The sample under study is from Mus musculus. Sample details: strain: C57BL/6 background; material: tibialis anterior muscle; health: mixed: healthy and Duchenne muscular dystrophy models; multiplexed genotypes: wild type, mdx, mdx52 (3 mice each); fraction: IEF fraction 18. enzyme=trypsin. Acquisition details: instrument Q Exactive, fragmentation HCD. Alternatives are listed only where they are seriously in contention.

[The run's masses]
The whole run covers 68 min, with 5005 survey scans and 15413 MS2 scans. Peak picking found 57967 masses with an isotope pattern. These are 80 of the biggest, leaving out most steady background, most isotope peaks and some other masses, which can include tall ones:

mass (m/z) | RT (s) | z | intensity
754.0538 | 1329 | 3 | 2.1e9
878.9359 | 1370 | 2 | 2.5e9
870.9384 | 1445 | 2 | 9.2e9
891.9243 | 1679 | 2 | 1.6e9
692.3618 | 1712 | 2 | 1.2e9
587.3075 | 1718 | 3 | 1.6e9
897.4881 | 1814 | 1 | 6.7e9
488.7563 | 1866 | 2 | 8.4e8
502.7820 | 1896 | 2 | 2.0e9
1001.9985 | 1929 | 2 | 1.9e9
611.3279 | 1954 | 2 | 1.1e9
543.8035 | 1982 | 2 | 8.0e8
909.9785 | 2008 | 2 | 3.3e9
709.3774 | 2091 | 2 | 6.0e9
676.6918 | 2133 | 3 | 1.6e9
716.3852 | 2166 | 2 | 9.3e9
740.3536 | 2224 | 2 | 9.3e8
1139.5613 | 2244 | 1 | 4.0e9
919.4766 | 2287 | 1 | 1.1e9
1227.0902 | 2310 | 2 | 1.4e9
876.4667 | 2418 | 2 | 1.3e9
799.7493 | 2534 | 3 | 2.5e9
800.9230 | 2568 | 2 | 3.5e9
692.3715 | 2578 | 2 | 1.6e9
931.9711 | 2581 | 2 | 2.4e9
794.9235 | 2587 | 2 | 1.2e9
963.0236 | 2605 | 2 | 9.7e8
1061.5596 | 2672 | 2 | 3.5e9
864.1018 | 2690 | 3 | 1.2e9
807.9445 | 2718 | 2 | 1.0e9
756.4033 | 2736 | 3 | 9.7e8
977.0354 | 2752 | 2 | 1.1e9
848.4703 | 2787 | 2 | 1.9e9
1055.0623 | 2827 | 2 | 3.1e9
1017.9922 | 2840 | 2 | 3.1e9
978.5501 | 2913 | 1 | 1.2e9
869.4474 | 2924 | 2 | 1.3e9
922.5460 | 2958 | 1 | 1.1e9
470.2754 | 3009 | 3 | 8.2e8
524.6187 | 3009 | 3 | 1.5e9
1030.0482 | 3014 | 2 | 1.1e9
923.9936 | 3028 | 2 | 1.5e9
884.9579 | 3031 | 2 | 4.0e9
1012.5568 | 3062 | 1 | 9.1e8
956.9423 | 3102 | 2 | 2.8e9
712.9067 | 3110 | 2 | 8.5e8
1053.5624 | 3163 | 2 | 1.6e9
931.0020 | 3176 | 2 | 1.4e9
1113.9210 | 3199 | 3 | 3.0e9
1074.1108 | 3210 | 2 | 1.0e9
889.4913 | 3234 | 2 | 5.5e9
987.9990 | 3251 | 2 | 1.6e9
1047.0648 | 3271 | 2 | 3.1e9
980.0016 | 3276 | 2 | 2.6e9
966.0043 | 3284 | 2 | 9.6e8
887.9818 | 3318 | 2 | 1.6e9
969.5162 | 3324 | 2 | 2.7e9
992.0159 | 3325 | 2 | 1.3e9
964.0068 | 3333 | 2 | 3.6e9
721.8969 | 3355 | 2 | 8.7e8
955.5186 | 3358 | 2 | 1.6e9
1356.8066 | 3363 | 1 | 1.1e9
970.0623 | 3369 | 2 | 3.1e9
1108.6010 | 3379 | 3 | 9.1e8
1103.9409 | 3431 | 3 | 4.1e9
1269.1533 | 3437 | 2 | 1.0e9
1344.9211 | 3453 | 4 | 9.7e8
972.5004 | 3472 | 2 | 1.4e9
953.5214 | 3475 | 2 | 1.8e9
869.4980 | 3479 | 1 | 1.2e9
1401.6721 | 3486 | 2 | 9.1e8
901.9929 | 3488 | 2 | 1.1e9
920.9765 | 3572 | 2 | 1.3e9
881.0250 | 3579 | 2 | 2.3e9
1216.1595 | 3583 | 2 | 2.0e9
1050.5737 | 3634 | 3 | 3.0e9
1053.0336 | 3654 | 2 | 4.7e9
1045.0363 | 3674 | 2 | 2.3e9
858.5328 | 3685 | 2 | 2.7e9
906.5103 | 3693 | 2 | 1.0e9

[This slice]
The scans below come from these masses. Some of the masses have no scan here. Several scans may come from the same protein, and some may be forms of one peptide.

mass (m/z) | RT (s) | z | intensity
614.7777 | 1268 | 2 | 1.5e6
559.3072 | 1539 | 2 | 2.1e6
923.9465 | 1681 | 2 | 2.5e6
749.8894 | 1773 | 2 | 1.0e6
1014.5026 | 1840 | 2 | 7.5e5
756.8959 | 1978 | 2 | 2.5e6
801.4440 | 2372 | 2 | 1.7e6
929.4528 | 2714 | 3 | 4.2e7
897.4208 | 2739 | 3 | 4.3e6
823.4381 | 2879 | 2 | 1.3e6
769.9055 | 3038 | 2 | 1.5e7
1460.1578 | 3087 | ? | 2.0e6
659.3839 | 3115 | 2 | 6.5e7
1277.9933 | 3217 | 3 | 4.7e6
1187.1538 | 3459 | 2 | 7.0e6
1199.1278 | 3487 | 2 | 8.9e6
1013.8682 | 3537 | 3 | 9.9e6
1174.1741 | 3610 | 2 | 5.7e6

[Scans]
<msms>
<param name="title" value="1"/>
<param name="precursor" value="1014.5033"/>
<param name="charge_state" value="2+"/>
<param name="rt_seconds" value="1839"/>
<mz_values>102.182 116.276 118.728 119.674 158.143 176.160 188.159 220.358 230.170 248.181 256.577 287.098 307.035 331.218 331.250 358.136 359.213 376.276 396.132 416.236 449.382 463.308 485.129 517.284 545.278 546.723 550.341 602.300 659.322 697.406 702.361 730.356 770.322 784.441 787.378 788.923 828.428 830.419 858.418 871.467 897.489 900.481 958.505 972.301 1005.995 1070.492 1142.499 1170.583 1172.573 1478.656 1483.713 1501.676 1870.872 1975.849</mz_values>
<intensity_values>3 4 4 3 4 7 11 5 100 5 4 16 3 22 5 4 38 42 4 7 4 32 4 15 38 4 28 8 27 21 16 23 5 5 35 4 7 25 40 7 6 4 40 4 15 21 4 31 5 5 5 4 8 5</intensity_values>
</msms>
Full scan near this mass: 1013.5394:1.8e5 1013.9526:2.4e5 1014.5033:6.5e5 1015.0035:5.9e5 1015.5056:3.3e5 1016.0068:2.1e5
Hits:
  [+229.1629]-EGEGGAGAPDSSSFSSK[+229.1629] (99%)
Protein: Microtubule-associated protein 1A (Map1a, Q9QYR6)
Assignments: y1 (376.276), y2 (463.308), y3 (550.341), y4 (697.406), y5 (784.441), y6 (871.467), y7 (958.505), y9 (1170.583), y14 (1483.713), b1 (359.213), b2 (416.236), b3 (545.278), b4 (602.300), b5 (659.322), b6 (730.356), b7 (787.378), b8 (858.418), b10 (1070.492), b14 (1478.656), a1 (331.218), a3 (517.284), a6 (702.361), a8 (830.419), precursor-17^2 (1005.995), whole tag (230.170)

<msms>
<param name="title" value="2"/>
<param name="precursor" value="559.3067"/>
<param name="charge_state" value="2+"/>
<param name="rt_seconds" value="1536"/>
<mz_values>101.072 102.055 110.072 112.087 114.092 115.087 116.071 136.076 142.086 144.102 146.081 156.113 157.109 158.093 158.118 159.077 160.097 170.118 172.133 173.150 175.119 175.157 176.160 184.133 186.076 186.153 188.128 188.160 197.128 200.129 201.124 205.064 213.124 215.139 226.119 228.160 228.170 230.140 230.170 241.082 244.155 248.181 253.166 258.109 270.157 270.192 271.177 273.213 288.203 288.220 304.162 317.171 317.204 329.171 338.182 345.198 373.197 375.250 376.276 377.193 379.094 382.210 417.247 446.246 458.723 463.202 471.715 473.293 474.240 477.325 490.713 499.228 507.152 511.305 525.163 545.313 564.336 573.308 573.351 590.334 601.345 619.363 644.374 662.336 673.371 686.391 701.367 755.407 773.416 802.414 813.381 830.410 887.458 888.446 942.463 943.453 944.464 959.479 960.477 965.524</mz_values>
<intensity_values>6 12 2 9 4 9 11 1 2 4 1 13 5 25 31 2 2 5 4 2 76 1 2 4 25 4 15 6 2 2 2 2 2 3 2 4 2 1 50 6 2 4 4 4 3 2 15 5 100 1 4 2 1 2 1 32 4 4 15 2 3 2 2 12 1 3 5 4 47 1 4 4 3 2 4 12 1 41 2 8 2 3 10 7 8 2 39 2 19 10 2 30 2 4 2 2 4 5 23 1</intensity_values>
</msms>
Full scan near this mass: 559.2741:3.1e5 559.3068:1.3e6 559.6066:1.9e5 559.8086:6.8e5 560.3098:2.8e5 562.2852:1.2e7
Hits:
  [+229.1629]-DEVQELR (99%)
Protein: Rho guanine nucleotide exchange factor 7 (Arhgef7, Q9ES28)
Assignments: y1 (175.119), y2 (288.203), y3 (417.247), y5 (644.374), y6 (773.416), b1 (345.198), b2 (474.240), b3 (573.308), b4 (701.367), b5 (830.410), y1-18 (157.109), y1-17 (158.093), y2-18 (270.192), y2-17 (271.177), y6-18 (755.407), b5-17 (813.381), a1 (317.204), a2 (446.246), a4 (673.371), a5 (802.414), int(QE) (258.109), immonium Q (101.072), immonium E (102.055), immonium R-17 (112.087), whole tag (230.170)

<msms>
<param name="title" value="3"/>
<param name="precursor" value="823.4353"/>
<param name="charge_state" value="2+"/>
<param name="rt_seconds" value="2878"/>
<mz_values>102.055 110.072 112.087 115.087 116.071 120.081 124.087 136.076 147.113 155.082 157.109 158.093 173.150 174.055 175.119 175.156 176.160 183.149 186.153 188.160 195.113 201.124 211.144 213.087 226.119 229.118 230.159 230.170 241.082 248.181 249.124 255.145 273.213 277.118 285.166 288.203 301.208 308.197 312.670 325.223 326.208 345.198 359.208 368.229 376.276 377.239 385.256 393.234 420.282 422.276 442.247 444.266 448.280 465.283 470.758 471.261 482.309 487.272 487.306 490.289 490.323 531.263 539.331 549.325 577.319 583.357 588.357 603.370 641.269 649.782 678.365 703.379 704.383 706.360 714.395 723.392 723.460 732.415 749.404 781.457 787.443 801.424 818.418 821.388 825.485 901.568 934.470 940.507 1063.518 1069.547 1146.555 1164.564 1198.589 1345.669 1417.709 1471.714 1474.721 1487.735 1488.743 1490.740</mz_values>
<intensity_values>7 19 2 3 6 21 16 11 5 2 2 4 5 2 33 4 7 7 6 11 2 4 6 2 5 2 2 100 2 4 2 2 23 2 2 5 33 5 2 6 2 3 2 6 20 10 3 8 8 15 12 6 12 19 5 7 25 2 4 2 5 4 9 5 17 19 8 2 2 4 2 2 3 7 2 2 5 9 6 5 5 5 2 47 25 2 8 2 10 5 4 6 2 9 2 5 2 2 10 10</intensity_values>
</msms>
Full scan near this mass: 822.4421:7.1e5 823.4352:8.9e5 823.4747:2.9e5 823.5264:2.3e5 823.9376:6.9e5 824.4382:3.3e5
Hits:
  [+229.1629]-AFEEDIETPPIR (99%)
Protein: Chromodomain-helicase-DNA-binding protein 7 (Chd7, A2AJK6)
Assignments: y1 (175.119), y2 (288.203), y3 (385.256), y4 (482.309), y5 (583.357), y7 (825.485), y8 (940.507), y8^2 (470.758), y9 (1069.547), y10 (1198.589), y11 (1345.669), b1 (301.208), b2 (448.280), b3 (577.319), b4 (706.360), b5 (821.388), b6 (934.470), b7 (1063.518), b8 (1164.564), y1-18 (157.109), y1-17 (158.093), y3-17 (368.229), y4-17 (465.283), b8-18 (1146.555), a1 (273.213), a2 (420.282), a3 (549.325), a4 (678.365), int(PI-28) (183.149), int(PP) (195.113), int(DI-28) (201.124), int(PI) (211.144), int(DI) (229.118), int(FE-28) (249.124), int(FE) (277.118), int(PPI) (308.197), immonium E (102.055), immonium R-17 (112.087), immonium F (120.081), whole tag (230.170)

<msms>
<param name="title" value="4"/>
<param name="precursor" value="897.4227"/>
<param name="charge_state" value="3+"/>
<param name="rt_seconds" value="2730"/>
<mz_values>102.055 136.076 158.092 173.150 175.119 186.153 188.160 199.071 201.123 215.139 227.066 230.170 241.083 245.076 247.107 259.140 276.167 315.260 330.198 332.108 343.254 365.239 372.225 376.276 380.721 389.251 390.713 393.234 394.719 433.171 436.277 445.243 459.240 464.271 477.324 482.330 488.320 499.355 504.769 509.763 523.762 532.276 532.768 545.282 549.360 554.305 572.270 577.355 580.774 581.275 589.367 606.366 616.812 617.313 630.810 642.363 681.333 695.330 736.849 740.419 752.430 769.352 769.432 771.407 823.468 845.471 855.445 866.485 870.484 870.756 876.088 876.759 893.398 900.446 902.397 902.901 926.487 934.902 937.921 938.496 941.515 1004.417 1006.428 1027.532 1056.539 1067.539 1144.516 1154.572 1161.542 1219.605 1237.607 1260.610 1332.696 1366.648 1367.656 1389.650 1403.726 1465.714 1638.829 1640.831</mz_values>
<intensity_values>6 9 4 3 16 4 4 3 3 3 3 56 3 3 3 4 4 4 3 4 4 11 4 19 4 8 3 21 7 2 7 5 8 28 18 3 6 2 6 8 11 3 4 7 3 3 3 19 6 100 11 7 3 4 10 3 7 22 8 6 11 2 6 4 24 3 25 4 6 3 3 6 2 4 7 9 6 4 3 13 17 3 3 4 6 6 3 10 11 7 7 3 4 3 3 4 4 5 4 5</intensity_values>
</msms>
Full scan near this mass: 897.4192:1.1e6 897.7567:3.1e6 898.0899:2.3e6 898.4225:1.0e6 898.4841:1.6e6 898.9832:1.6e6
Hits:
  [+229.1629]-IRC[+57.0215]EEEDVEM[+15.9949]SEDAYTVLTR (99%)
Protein: RuvB-like 2 (Ruvbl2, Q9WTM5)
Assignments: y1 (175.119), y2 (276.167), y3 (389.251), y4 (488.320), y5 (589.367), y6 (752.430), y7 (823.468), y8 (938.496), y9 (1067.539), y10 (1154.572), b1 (343.254), b2 (499.355), b3^2 (330.198), b4^2 (394.719), b5^2 (459.240), b6^2 (523.762), b7 (1161.542), b7^2 (581.275), b8 (1260.610), b8^2 (630.810), b9 (1389.650), b9^2 (695.330), y1-17 (158.092), y2-17 (259.140), y3-17 (372.225), y11-64 (1237.607), y12-64 (1366.648), y13-64 (1465.714), b2-17 (482.330), b3-17 (642.363), b4-17 (771.407), b5-17 (900.446), b7-17 (1144.516), b7-18^2 (572.270), a1 (315.260), precursor-64^3 (876.088), int(TV) (201.123), int(LT) (215.139), int(ED-18) (227.066), int(ED) (245.076), int(SED) (332.108), immonium E (102.055), immonium Y (136.076), whole tag (230.170), y12-64 iso1 (1367.656)

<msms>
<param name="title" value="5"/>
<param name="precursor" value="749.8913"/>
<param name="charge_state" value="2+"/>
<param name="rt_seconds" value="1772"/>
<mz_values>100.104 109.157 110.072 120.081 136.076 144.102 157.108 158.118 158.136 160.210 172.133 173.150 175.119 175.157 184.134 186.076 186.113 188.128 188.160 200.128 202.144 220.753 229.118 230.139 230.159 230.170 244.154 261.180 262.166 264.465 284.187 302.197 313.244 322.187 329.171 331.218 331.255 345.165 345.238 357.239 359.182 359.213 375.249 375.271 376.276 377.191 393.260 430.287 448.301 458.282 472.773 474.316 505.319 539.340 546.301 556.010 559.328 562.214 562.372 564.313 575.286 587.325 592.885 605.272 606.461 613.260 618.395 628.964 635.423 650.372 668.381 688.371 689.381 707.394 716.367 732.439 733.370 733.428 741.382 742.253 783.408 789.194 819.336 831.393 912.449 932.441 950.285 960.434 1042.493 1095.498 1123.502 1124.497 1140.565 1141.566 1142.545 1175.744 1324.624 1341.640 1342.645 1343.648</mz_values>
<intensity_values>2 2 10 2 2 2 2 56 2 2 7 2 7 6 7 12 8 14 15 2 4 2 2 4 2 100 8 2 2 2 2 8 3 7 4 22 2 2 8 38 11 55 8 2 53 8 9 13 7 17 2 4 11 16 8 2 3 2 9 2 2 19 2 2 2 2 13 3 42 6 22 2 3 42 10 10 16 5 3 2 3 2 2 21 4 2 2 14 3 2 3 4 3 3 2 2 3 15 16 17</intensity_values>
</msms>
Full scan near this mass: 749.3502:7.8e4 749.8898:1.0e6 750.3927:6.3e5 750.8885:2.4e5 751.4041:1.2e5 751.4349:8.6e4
Hits:
  [+229.1629]-EVEEDEYK[+229.1629] (99%)
Protein: Endoplasmin (Hsp90b1, P08113)
Assignments: y1 (376.276), y2 (539.340), y3 (668.381), y4 (783.408), y5 (912.449), y7 (1140.565), b1 (359.213), b2 (458.282), b3 (587.325), b4 (716.367), b5 (831.393), b6 (960.434), b7 (1123.502), y3-18 (650.372), a1 (331.218), a2 (430.287), a3 (559.328), a4 (688.371), a6 (932.441), a7 (1095.498), precursor-17^2 (741.382), immonium Y (136.076), whole tag (230.170), y7 iso1 (1141.566)

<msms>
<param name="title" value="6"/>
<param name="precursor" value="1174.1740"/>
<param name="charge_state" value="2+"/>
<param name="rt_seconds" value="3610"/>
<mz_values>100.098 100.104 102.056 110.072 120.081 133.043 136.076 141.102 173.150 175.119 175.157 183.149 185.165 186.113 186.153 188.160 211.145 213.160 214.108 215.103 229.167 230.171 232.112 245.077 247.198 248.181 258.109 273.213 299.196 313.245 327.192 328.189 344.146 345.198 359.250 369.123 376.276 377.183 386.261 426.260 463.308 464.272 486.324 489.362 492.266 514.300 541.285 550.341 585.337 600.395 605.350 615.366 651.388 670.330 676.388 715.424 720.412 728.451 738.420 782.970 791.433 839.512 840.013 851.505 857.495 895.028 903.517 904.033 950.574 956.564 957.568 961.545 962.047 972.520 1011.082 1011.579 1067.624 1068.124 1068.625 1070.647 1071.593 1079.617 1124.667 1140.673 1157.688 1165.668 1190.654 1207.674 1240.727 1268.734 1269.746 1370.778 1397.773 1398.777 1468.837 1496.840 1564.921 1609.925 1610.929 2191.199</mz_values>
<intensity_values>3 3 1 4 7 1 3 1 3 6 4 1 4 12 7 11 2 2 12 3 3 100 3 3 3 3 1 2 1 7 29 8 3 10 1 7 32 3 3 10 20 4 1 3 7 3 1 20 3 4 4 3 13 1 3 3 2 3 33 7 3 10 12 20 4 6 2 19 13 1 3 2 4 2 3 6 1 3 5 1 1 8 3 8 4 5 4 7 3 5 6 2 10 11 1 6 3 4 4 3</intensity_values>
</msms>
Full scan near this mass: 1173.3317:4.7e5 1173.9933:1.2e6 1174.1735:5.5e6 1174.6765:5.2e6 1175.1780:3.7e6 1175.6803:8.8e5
Hits:
  [+229.1629]-IIVDELK[+100.0160]QEVISTSSK[+229.1629] (90%)
Protein: Small ribosomal subunit protein RACK1 (Rack1, P68040)
Assignments: y1 (376.276), y2 (463.308), y3 (550.341), y4 (651.388), y5 (738.420), y6 (851.505), y7 (950.574), y8 (1079.617), y9 (1207.674), b7 (1140.673), b8 (1268.734), b9 (1397.773), b10 (1496.840), b11 (1609.925), y1-17 (359.250), y5-18 (720.412), y9-17 (1190.654), precursor-17^2 (1165.668), int(IVD) (328.189), int(VDE) (344.146), immonium E (102.056), whole tag (230.171), b8 iso1 (1269.746), b9 iso1 (1398.777), b11 iso1 (1610.929)

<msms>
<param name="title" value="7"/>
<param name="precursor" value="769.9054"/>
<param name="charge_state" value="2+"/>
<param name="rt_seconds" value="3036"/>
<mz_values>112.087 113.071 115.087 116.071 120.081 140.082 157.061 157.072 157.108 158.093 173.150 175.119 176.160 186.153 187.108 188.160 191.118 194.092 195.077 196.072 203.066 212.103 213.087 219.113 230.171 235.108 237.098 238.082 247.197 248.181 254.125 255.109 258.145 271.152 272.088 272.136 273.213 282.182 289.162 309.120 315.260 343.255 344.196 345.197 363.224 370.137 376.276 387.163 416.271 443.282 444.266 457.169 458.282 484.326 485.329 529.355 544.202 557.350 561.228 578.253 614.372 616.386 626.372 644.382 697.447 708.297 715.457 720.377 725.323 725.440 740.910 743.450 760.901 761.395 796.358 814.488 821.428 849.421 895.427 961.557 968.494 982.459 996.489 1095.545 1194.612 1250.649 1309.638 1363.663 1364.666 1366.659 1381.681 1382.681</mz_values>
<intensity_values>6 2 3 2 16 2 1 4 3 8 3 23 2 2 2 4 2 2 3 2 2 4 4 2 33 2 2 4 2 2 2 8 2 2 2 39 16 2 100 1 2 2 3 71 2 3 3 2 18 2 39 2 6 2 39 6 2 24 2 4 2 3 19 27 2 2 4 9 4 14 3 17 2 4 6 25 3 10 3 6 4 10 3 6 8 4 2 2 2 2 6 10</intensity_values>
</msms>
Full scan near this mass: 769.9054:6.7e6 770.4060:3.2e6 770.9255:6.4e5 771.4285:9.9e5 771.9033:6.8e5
Hits:
  [+229.1629]-DVLSVAFSSDNR (99%)
Protein: Small ribosomal subunit protein RACK1 (Rack1, P68040)
Assignments: y1 (175.119), y2 (289.162), y5 (578.253), y6 (725.323), y7 (796.358), y8 (895.427), y9 (982.459), y10 (1095.545), y11 (1194.612), b1 (345.197), b2 (444.266), b3 (557.350), b4 (644.382), b5 (743.450), b6 (814.488), b7 (961.557), b10 (1250.649), y1-18 (157.108), y1-17 (158.093), y2-18 (271.152), y2-17 (272.136), y3-17 (387.163), y5-17 (561.228), y6-17 (708.297), b4-18 (626.372), b5-18 (725.440), a2 (416.271), a3 (529.355), a4 (616.386), a5 (715.457), precursor-18^2 (760.901), precursor-17^2 (761.395), int(SV) (187.108), int(AF-28) (191.118), int(SD) (203.066), int(AF) (219.113), int(FS) (235.108), int(SVA) (258.145), immonium R-17 (112.087), immonium F (120.081), whole tag (230.171)

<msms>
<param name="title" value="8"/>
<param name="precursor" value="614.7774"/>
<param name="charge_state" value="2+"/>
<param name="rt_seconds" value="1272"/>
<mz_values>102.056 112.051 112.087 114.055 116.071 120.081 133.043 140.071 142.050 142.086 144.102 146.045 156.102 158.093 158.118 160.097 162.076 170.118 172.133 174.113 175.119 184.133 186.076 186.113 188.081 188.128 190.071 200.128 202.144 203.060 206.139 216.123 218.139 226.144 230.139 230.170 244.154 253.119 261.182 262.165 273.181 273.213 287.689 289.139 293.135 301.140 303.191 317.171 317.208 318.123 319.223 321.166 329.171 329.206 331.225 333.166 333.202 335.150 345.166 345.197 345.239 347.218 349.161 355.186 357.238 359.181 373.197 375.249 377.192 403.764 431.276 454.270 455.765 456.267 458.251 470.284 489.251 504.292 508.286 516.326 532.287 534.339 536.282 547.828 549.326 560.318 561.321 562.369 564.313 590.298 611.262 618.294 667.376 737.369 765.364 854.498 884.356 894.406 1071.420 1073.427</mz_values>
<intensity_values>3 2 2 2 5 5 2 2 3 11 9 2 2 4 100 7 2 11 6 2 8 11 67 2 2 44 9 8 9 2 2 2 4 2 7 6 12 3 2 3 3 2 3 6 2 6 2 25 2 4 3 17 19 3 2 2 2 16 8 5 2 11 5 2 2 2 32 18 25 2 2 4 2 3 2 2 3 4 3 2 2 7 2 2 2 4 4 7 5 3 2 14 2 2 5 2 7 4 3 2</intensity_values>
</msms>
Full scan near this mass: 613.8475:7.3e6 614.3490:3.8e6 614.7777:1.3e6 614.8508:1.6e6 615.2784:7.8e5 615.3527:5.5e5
Hits:
  [+229.1629]-DSGEFEC[+57.0215]R (90%)
Protein: Obscurin-like protein 1 (Obsl1, D3YYU8)
Assignments: y1 (175.119), y2 (335.150), y4 (611.262), y7 (884.356), b1 (345.197), b3 (489.251), b4 (618.294), b5 (765.364), b6 (894.406), y1-17 (158.093), y2-17 (318.123), a4 (590.298), a5 (737.369), immonium E (102.056), immonium R-17 (112.087), immonium F (120.081), immonium C(cam) (133.043), whole tag (230.170)

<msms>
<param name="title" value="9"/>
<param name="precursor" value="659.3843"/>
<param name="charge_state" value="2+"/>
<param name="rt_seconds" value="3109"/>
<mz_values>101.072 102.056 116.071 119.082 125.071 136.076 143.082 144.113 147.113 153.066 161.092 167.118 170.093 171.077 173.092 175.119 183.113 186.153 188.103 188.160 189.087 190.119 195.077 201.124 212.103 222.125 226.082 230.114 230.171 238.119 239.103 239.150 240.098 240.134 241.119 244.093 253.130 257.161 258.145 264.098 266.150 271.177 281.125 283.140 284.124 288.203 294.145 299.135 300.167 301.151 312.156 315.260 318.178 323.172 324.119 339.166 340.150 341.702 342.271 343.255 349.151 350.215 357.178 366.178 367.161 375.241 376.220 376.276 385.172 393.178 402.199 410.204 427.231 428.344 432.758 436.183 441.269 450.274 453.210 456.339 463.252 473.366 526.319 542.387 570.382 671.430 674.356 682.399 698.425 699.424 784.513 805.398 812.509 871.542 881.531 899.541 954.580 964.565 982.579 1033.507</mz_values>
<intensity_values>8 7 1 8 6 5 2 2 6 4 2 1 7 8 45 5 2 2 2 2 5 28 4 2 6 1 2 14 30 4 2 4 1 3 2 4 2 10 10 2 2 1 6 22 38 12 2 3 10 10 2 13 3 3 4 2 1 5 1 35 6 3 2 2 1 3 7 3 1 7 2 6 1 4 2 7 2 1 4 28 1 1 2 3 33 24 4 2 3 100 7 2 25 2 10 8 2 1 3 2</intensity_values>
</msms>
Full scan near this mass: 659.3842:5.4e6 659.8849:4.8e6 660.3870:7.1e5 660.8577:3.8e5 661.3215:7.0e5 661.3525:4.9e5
Hits: none found

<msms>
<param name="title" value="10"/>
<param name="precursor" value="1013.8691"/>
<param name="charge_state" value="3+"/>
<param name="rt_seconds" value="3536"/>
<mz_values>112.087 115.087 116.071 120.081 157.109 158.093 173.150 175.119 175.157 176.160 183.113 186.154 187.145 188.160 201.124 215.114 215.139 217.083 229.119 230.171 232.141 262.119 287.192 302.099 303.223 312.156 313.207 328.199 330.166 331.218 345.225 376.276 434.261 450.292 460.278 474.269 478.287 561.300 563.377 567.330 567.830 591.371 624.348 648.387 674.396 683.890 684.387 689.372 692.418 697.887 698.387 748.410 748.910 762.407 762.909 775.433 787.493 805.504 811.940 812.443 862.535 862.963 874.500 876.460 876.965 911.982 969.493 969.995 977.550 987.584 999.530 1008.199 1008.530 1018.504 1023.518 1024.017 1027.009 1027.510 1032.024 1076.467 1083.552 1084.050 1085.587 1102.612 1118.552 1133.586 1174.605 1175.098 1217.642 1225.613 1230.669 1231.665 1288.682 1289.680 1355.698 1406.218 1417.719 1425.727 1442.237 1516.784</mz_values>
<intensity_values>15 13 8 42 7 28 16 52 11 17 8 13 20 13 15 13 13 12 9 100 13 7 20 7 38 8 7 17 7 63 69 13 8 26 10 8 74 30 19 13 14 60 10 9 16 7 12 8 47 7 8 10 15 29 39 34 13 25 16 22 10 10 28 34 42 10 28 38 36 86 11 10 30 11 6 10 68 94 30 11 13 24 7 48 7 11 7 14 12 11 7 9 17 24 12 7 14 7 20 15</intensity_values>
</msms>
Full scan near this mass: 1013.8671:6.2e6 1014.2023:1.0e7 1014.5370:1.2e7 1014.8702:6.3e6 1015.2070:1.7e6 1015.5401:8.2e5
Hits:
  [+229.1629]-TFITIGDRNFEVEADDLVTISELGR (99%)
Protein: Dual specificity mitogen-activated protein kinase kinase 3 (Map2k3, O09110)
Assignments: y1 (175.119), y2 (232.141), y3 (345.225), y4 (474.269), y5 (561.300), y7 (775.433), y8 (874.500), y9 (987.584), y10 (1102.612), y11 (1217.642), y12 (1288.682), y13 (1417.719), y14 (1516.784), y18^2 (1032.024), b1 (331.218), b2 (478.287), b3 (591.371), b4 (692.418), b5 (805.504), b7 (977.550), b8^2 (567.330), b9^2 (624.348), b10^2 (697.887), b11^2 (762.407), b12^2 (811.940), b13^2 (876.460), b14^2 (911.982), b15^2 (969.493), b16^2 (1027.009), b17^2 (1083.552), y1-18 (157.109), y1-17 (158.093), y2-17 (215.114), y3-17 (328.199), y10-17 (1085.587), y18-17^2 (1023.518), b2-18 (460.278), b5-18 (787.493), b9-17 (1230.669), b10-17^2 (689.372), b16-17^2 (1018.504), b19-17^2 (1175.098), a1 (303.223), a2 (450.292), a3 (563.377), precursor-17^3 (1008.199), int(VT-18) (183.113), int(IT-28) (187.145), int(VT) (201.124), int(IT) (215.139), int(SE) (217.083), int(EV) (229.119), int(NF) (262.119), int(ADD) (302.099), int(ISE-18) (312.156), int(ISE) (330.166), immonium R-17 (112.087), immonium F (120.081), whole tag (230.171), b8^2 iso1 (567.830), b10^2 iso1 (698.387), b11^2 iso1 (762.909), b12^2 iso1 (812.443), b13^2 iso1 (876.965), b15^2 iso1 (969.995), precursor-17^3 iso1 (1008.530), y18-17^2 iso1 (1024.017), b16^2 iso1 (1027.510), b17^2 iso1 (1084.050), b9-17 iso1 (1231.665), y12 iso1 (1289.680)

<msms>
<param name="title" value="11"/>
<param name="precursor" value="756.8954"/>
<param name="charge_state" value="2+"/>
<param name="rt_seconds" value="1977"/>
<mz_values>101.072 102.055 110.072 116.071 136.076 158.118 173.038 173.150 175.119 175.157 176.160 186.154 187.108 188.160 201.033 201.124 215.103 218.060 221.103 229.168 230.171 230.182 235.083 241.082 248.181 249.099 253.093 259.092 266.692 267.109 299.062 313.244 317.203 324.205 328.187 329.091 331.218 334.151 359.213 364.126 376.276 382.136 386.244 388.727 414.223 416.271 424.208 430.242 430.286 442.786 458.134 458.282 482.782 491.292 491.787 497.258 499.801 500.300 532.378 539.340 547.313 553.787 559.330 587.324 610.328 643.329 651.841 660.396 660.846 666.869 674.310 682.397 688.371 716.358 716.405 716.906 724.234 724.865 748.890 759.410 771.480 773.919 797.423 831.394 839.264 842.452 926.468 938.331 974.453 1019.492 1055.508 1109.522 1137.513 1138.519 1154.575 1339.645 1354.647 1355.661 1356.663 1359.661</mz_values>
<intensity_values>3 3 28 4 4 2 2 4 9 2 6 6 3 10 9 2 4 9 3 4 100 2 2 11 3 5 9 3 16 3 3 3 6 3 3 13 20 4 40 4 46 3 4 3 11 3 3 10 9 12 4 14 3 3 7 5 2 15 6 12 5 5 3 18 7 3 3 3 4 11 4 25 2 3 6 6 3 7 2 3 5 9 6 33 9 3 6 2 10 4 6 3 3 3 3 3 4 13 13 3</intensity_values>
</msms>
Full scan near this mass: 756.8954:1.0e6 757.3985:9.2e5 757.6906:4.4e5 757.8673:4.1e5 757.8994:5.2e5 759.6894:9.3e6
Against scan 5, the neutral mass is about 14.01 Da heavier. The peaks in common include scan 5's b1, b2, b3, b5, y1 and y2. Moved by the same mass: that scan's b6 to 974.453, b7 to 1137.513, y3 to 682.397, y4 to 797.423, y5 to 926.468.
Hits:
  [+229.1629]-EVEEDE[+14.0157]YK[+229.1629] (90%)
Protein: Endoplasmin (Hsp90b1, P08113)
Assignments: y1 (376.276), y2 (539.340), y3 (682.397), y4 (797.423), y5 (926.468), y6 (1055.508), y7 (1154.575), b1 (359.213), b2 (458.282), b3 (587.324), b5 (831.394), b6 (974.453), b7 (1137.513), a1 (331.218), a2 (430.286), a3 (559.330), a7 (1109.522), immonium E (102.055), immonium Y (136.076), whole tag (230.171), b7 iso1 (1138.519)

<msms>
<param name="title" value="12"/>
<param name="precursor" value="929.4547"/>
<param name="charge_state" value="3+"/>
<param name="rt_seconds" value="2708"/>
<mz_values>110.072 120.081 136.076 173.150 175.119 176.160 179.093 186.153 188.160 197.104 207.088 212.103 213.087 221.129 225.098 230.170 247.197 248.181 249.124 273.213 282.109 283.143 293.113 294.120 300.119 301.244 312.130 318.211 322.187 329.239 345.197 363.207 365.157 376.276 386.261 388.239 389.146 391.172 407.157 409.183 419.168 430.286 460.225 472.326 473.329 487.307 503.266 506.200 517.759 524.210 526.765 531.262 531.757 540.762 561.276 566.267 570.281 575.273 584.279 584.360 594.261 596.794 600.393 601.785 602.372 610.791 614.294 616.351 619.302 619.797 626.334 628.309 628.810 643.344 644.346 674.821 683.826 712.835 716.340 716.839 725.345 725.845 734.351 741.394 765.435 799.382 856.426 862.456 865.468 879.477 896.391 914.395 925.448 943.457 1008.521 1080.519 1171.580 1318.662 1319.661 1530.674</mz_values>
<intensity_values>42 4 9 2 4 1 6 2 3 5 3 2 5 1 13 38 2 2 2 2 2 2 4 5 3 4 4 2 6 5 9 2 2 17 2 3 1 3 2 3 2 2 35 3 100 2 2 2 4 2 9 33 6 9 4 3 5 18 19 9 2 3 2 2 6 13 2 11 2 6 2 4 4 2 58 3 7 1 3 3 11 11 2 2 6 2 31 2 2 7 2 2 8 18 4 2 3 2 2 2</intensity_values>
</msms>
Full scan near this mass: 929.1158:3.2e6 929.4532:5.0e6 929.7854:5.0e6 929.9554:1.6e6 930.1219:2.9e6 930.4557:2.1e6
Hits:
  [+229.1629]-DDALPDSHSAQTFYENYEPK[+229.1629] with an M+1 precursor (99%)
Protein: Phosphorylase b kinase gamma catalytic chain, skeletal muscle/heart isoform (Phkg1, P07934)
Assignments: y1 (376.276), y2 (473.329), y3 (602.372), y4 (765.435), y5 (879.477), y6 (1008.521), y7 (1171.580), y8 (1318.662), b1 (345.197), b2 (460.225), b3 (531.262), b4 (644.346), b5 (741.394), b6 (856.426), b7 (943.457), b8 (1080.519), b8^2 (540.762), b9^2 (584.279), b10^2 (619.797), b11^2 (683.826), b12^2 (734.351), y3-18 (584.360), y5-17 (862.456), b4-18 (626.334), b7-18 (925.448), b8-18^2 (531.757), b9-18^2 (575.273), b10-18^2 (610.791), b11-18^2 (674.821), b12-18^2 (725.345), a3 (503.266), a4 (616.351), int(SH-28) (197.104), int(SH-18) (207.088), int(PD) (213.087), int(TF-28) (221.129), int(SH) (225.098), int(TF) (249.124), int(PDS-18) (282.109), int(YE) (293.113), int(SHS-18) (294.120), int(PDS) (300.119), int(SHS) (312.130), int(YEN-18) (389.146), int(YEN) (407.157), int(PDSHS) (524.210), immonium H (110.072), immonium F (120.081), immonium Y (136.076), whole tag (230.170), b12-18^2 iso1 (725.845), y8 iso1 (1319.661)

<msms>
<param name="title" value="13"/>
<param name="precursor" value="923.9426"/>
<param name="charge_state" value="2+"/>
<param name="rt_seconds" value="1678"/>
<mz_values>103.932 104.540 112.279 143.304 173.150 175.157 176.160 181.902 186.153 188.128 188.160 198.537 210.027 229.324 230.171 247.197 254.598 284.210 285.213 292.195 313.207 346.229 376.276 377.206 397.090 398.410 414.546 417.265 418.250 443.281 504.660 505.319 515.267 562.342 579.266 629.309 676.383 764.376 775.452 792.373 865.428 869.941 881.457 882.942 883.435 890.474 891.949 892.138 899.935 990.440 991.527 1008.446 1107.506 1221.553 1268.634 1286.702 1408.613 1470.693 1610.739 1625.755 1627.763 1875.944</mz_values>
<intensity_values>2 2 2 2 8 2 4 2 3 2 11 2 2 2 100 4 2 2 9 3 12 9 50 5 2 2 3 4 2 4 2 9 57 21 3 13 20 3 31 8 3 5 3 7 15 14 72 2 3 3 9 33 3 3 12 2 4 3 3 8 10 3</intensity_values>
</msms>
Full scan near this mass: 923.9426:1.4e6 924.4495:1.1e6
Hits:
  [+229.1629]-M[+15.9949]SDNYTDVNGEK[+229.1629] (90%)
Protein: Dysferlin (Dysf, Q9ESD7)
Assignments: y1 (376.276), y2 (505.319), y3 (562.342), y4 (676.383), y5 (775.452), y6 (890.474), y7 (991.527), y9 (1268.634), y11 (1470.693), b1 (377.206), b3 (579.266), b3-64 (515.267), b4-64 (629.309), b5-64 (792.373), b7-64 (1008.446), b9-64 (1221.553), precursor-64^2 (891.949), whole tag (230.171)

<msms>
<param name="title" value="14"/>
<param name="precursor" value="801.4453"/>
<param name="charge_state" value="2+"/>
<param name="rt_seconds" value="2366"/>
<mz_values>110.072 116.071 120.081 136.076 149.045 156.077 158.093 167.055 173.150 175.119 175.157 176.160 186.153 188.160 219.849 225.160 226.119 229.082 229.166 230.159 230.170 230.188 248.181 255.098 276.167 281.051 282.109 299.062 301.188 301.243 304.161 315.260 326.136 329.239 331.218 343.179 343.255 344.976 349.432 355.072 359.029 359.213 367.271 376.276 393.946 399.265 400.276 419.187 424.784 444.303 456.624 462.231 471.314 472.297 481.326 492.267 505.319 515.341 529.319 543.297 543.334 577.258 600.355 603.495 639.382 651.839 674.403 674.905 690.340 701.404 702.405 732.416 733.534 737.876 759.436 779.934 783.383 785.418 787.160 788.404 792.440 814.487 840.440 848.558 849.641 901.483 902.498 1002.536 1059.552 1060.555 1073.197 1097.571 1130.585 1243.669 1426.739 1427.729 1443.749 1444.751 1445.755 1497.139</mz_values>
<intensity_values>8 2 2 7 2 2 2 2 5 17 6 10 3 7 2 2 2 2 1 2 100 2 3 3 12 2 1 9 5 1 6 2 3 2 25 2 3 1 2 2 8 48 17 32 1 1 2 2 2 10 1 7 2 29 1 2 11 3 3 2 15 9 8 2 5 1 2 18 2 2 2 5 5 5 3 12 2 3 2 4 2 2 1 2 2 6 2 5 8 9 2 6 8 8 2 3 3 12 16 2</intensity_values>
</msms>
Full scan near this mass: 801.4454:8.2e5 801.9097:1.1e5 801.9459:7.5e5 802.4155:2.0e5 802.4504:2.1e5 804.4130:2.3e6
Hits:
  [+229.1629]-ELAGTLD[-18.0106]GEEK[+229.1629] (75%)
  [+229.1629]-ELAGTLDGE[-18.0106]EK[+229.1629] (10%)
Too few site-determining ions to place the modification firmly.
Protein: Pre-B-cell leukemia transcription factor-interacting protein 1 (Pbxip1, Q3TVI8)
Assignments (best match): y1 (376.276), y2 (505.319), y5 (788.404), y6 (901.483), y7 (1002.536), y8 (1059.552), y9 (1130.585), y10 (1243.669), b1 (359.213), b2 (472.297), b3 (543.334), b4 (600.355), b5 (701.404), b6 (814.487), b9 (1097.571), a1 (331.218), a2 (444.303), a3 (515.341), precursor-18^2 (792.440), whole tag (230.170), y8 iso1 (1060.555)

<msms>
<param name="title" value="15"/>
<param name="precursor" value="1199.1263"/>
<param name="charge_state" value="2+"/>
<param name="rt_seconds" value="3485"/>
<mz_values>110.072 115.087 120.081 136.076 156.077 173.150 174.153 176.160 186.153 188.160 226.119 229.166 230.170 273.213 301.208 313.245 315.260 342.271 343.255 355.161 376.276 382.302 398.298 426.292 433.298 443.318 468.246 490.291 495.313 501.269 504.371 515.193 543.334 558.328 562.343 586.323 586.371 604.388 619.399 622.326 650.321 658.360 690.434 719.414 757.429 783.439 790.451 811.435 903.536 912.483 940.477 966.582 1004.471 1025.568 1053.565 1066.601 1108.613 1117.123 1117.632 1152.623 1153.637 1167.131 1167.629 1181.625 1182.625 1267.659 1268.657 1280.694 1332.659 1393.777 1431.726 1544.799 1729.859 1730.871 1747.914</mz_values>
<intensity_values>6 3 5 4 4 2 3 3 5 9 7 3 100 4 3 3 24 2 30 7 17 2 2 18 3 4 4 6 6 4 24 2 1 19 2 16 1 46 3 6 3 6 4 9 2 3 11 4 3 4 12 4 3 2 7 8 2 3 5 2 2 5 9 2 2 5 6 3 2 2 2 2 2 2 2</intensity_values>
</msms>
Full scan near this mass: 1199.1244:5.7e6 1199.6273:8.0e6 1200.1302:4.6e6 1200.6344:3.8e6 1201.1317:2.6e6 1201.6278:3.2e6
Hits:
  [+229.1629]-LM[+15.9949]C[+57.0215]PQEIVDYIADK[+100.0160]K[+229.1629] (90%)
Protein: Acyl carrier protein, mitochondrial (Ndufab1, Q9CR21)
Assignments: y1 (376.276), y2 (604.388), y3 (719.414), y4 (790.451), y5 (903.536), y6 (1066.601), y7 (1181.625), y8 (1280.694), y9 (1393.777), b1 (343.255), b2 (490.291), b3 (650.321), b6 (1004.471), b2-64 (426.292), b3-64 (586.323), b5-64 (811.435), b6-64 (940.477), b7-64 (1053.565), b8-64 (1152.623), b9-64 (1267.659), b13-64 (1729.859), a1 (315.260), a3 (622.326), precursor-64^2 (1167.131), int(PQE) (355.161), int(PQEI) (468.246), int(C[+57.0215]PQE) (515.193), immonium Y (136.076), whole tag (230.170), b8-64 iso1 (1153.637), precursor-64^2 iso1 (1167.629), y7 iso1 (1182.625), b9-64 iso1 (1268.657), b13-64 iso1 (1730.871)

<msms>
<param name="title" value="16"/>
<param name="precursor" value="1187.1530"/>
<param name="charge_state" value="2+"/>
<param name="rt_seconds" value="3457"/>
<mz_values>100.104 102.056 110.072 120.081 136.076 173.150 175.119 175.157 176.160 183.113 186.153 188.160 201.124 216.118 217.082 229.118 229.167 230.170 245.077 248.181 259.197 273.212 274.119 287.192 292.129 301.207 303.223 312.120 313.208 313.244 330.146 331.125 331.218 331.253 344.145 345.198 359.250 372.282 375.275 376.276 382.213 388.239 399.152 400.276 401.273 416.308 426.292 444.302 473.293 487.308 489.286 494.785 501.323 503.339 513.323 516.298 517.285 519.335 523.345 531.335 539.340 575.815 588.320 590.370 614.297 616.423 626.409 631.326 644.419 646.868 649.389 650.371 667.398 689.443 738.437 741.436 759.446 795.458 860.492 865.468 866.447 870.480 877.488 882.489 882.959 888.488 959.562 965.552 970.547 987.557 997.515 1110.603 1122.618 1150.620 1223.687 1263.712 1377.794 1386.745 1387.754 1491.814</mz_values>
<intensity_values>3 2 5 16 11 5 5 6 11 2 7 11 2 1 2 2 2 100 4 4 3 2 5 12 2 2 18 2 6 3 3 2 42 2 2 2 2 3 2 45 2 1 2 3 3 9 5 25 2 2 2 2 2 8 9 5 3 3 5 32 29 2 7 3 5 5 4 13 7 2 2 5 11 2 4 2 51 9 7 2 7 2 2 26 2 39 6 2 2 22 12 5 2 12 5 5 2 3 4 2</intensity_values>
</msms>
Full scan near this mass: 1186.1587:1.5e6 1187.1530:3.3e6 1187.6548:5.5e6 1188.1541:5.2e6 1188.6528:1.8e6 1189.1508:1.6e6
Hits:
  [+229.1629]-TLSLDEVYLIDSGAQYK[+229.1629] (99%)
Protein: Xaa-Pro aminopeptidase 1 (Xpnpep1, Q6P1B1)
Assignments: y1 (376.276), y2 (539.340), y3 (667.398), y4 (738.437), y5 (795.458), y6 (882.489), y7 (997.515), y8 (1110.603), y9 (1223.687), y10 (1386.745), b1 (331.218), b2 (444.302), b3 (531.335), b4 (644.419), b5 (759.446), b6 (888.488), b7 (987.557), b8 (1150.620), b9 (1263.712), b11 (1491.814), y1-17 (359.250), y3-18 (649.389), y3-17 (650.371), y6-17 (865.468), b2-18 (426.292), b3-18 (513.323), b4-18 (626.409), b5-18 (741.436), b6-18 (870.480), a1 (303.223), a2 (416.308), a3 (503.339), a4 (616.423), a6 (860.492), a7 (959.562), a8 (1122.618), int(LS-18) (183.113), int(LS) (201.124), int(DE-28) (217.082), int(LD) (229.118), int(DE) (245.077), int(QY) (292.129), int(DSGA) (331.125), int(DEV) (344.145), immonium E (102.056), immonium Y (136.076), whole tag (230.170), y10 iso1 (1387.754)

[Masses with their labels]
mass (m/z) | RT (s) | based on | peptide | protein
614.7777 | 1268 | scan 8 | [+229.1629]-DSGEFEC[+57.0215]R | Obsl1
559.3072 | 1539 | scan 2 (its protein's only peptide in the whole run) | [+229.1629]-DEVQELR | Arhgef7 (rests on one peptide)
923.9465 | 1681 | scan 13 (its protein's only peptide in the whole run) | [+229.1629]-M[+15.9949]SDNYTDVNGEK[+229.1629] | Dysf (rests on one peptide)
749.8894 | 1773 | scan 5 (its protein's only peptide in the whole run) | [+229.1629]-EVEEDEYK[+229.1629] | Hsp90b1 (rests on one peptide)
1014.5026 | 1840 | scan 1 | [+229.1629]-EGEGGAGAPDSSSFSSK[+229.1629] | Map1a
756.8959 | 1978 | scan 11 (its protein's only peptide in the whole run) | [+229.1629]-EVEEDE[+14.0157]YK[+229.1629] | Hsp90b1 (rests on one peptide)
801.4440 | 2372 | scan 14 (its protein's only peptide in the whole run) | [+229.1629]-ELAGTLD[-18.0106]GEEK[+229.1629] (site uncertain) | Pbxip1 (rests on one peptide)
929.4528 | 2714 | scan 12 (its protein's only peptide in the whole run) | [+229.1629]-DDALPDSHSAQTFYENYEPK[+229.1629] with an M+1 precursor | Phkg1 (rests on one peptide)
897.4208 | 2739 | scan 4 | [+229.1629]-IRC[+57.0215]EEEDVEM[+15.9949]SEDAYTVLTR | Ruvbl2
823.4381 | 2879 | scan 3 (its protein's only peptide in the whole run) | [+229.1629]-AFEEDIETPPIR | Chd7 (rests on one peptide)
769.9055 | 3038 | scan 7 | [+229.1629]-DVLSVAFSSDNR | Rack1
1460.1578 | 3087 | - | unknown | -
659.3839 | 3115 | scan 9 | unknown | -
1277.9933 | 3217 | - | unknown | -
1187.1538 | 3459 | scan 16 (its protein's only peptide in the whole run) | [+229.1629]-TLSLDEVYLIDSGAQYK[+229.1629] | Xpnpep1 (rests on one peptide)
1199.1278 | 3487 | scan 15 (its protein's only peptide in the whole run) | [+229.1629]-LM[+15.9949]C[+57.0215]PQEIVDYIADK[+100.0160]K[+229.1629] | Ndufab1 (rests on one peptide)
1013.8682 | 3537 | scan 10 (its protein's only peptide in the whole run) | [+229.1629]-TFITIGDRNFEVEADDLVTISELGR | Map2k3 (rests on one peptide)
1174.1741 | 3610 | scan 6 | [+229.1629]-IIVDELK[+100.0160]QEVISTSSK[+229.1629] | Rack1

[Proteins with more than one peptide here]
- Scans 6 and 7: 2 peptides of Small ribosomal subunit protein RACK1 (Rack1, P68040). These scans cover residues 107-118 and 265-280 of its 317 residues.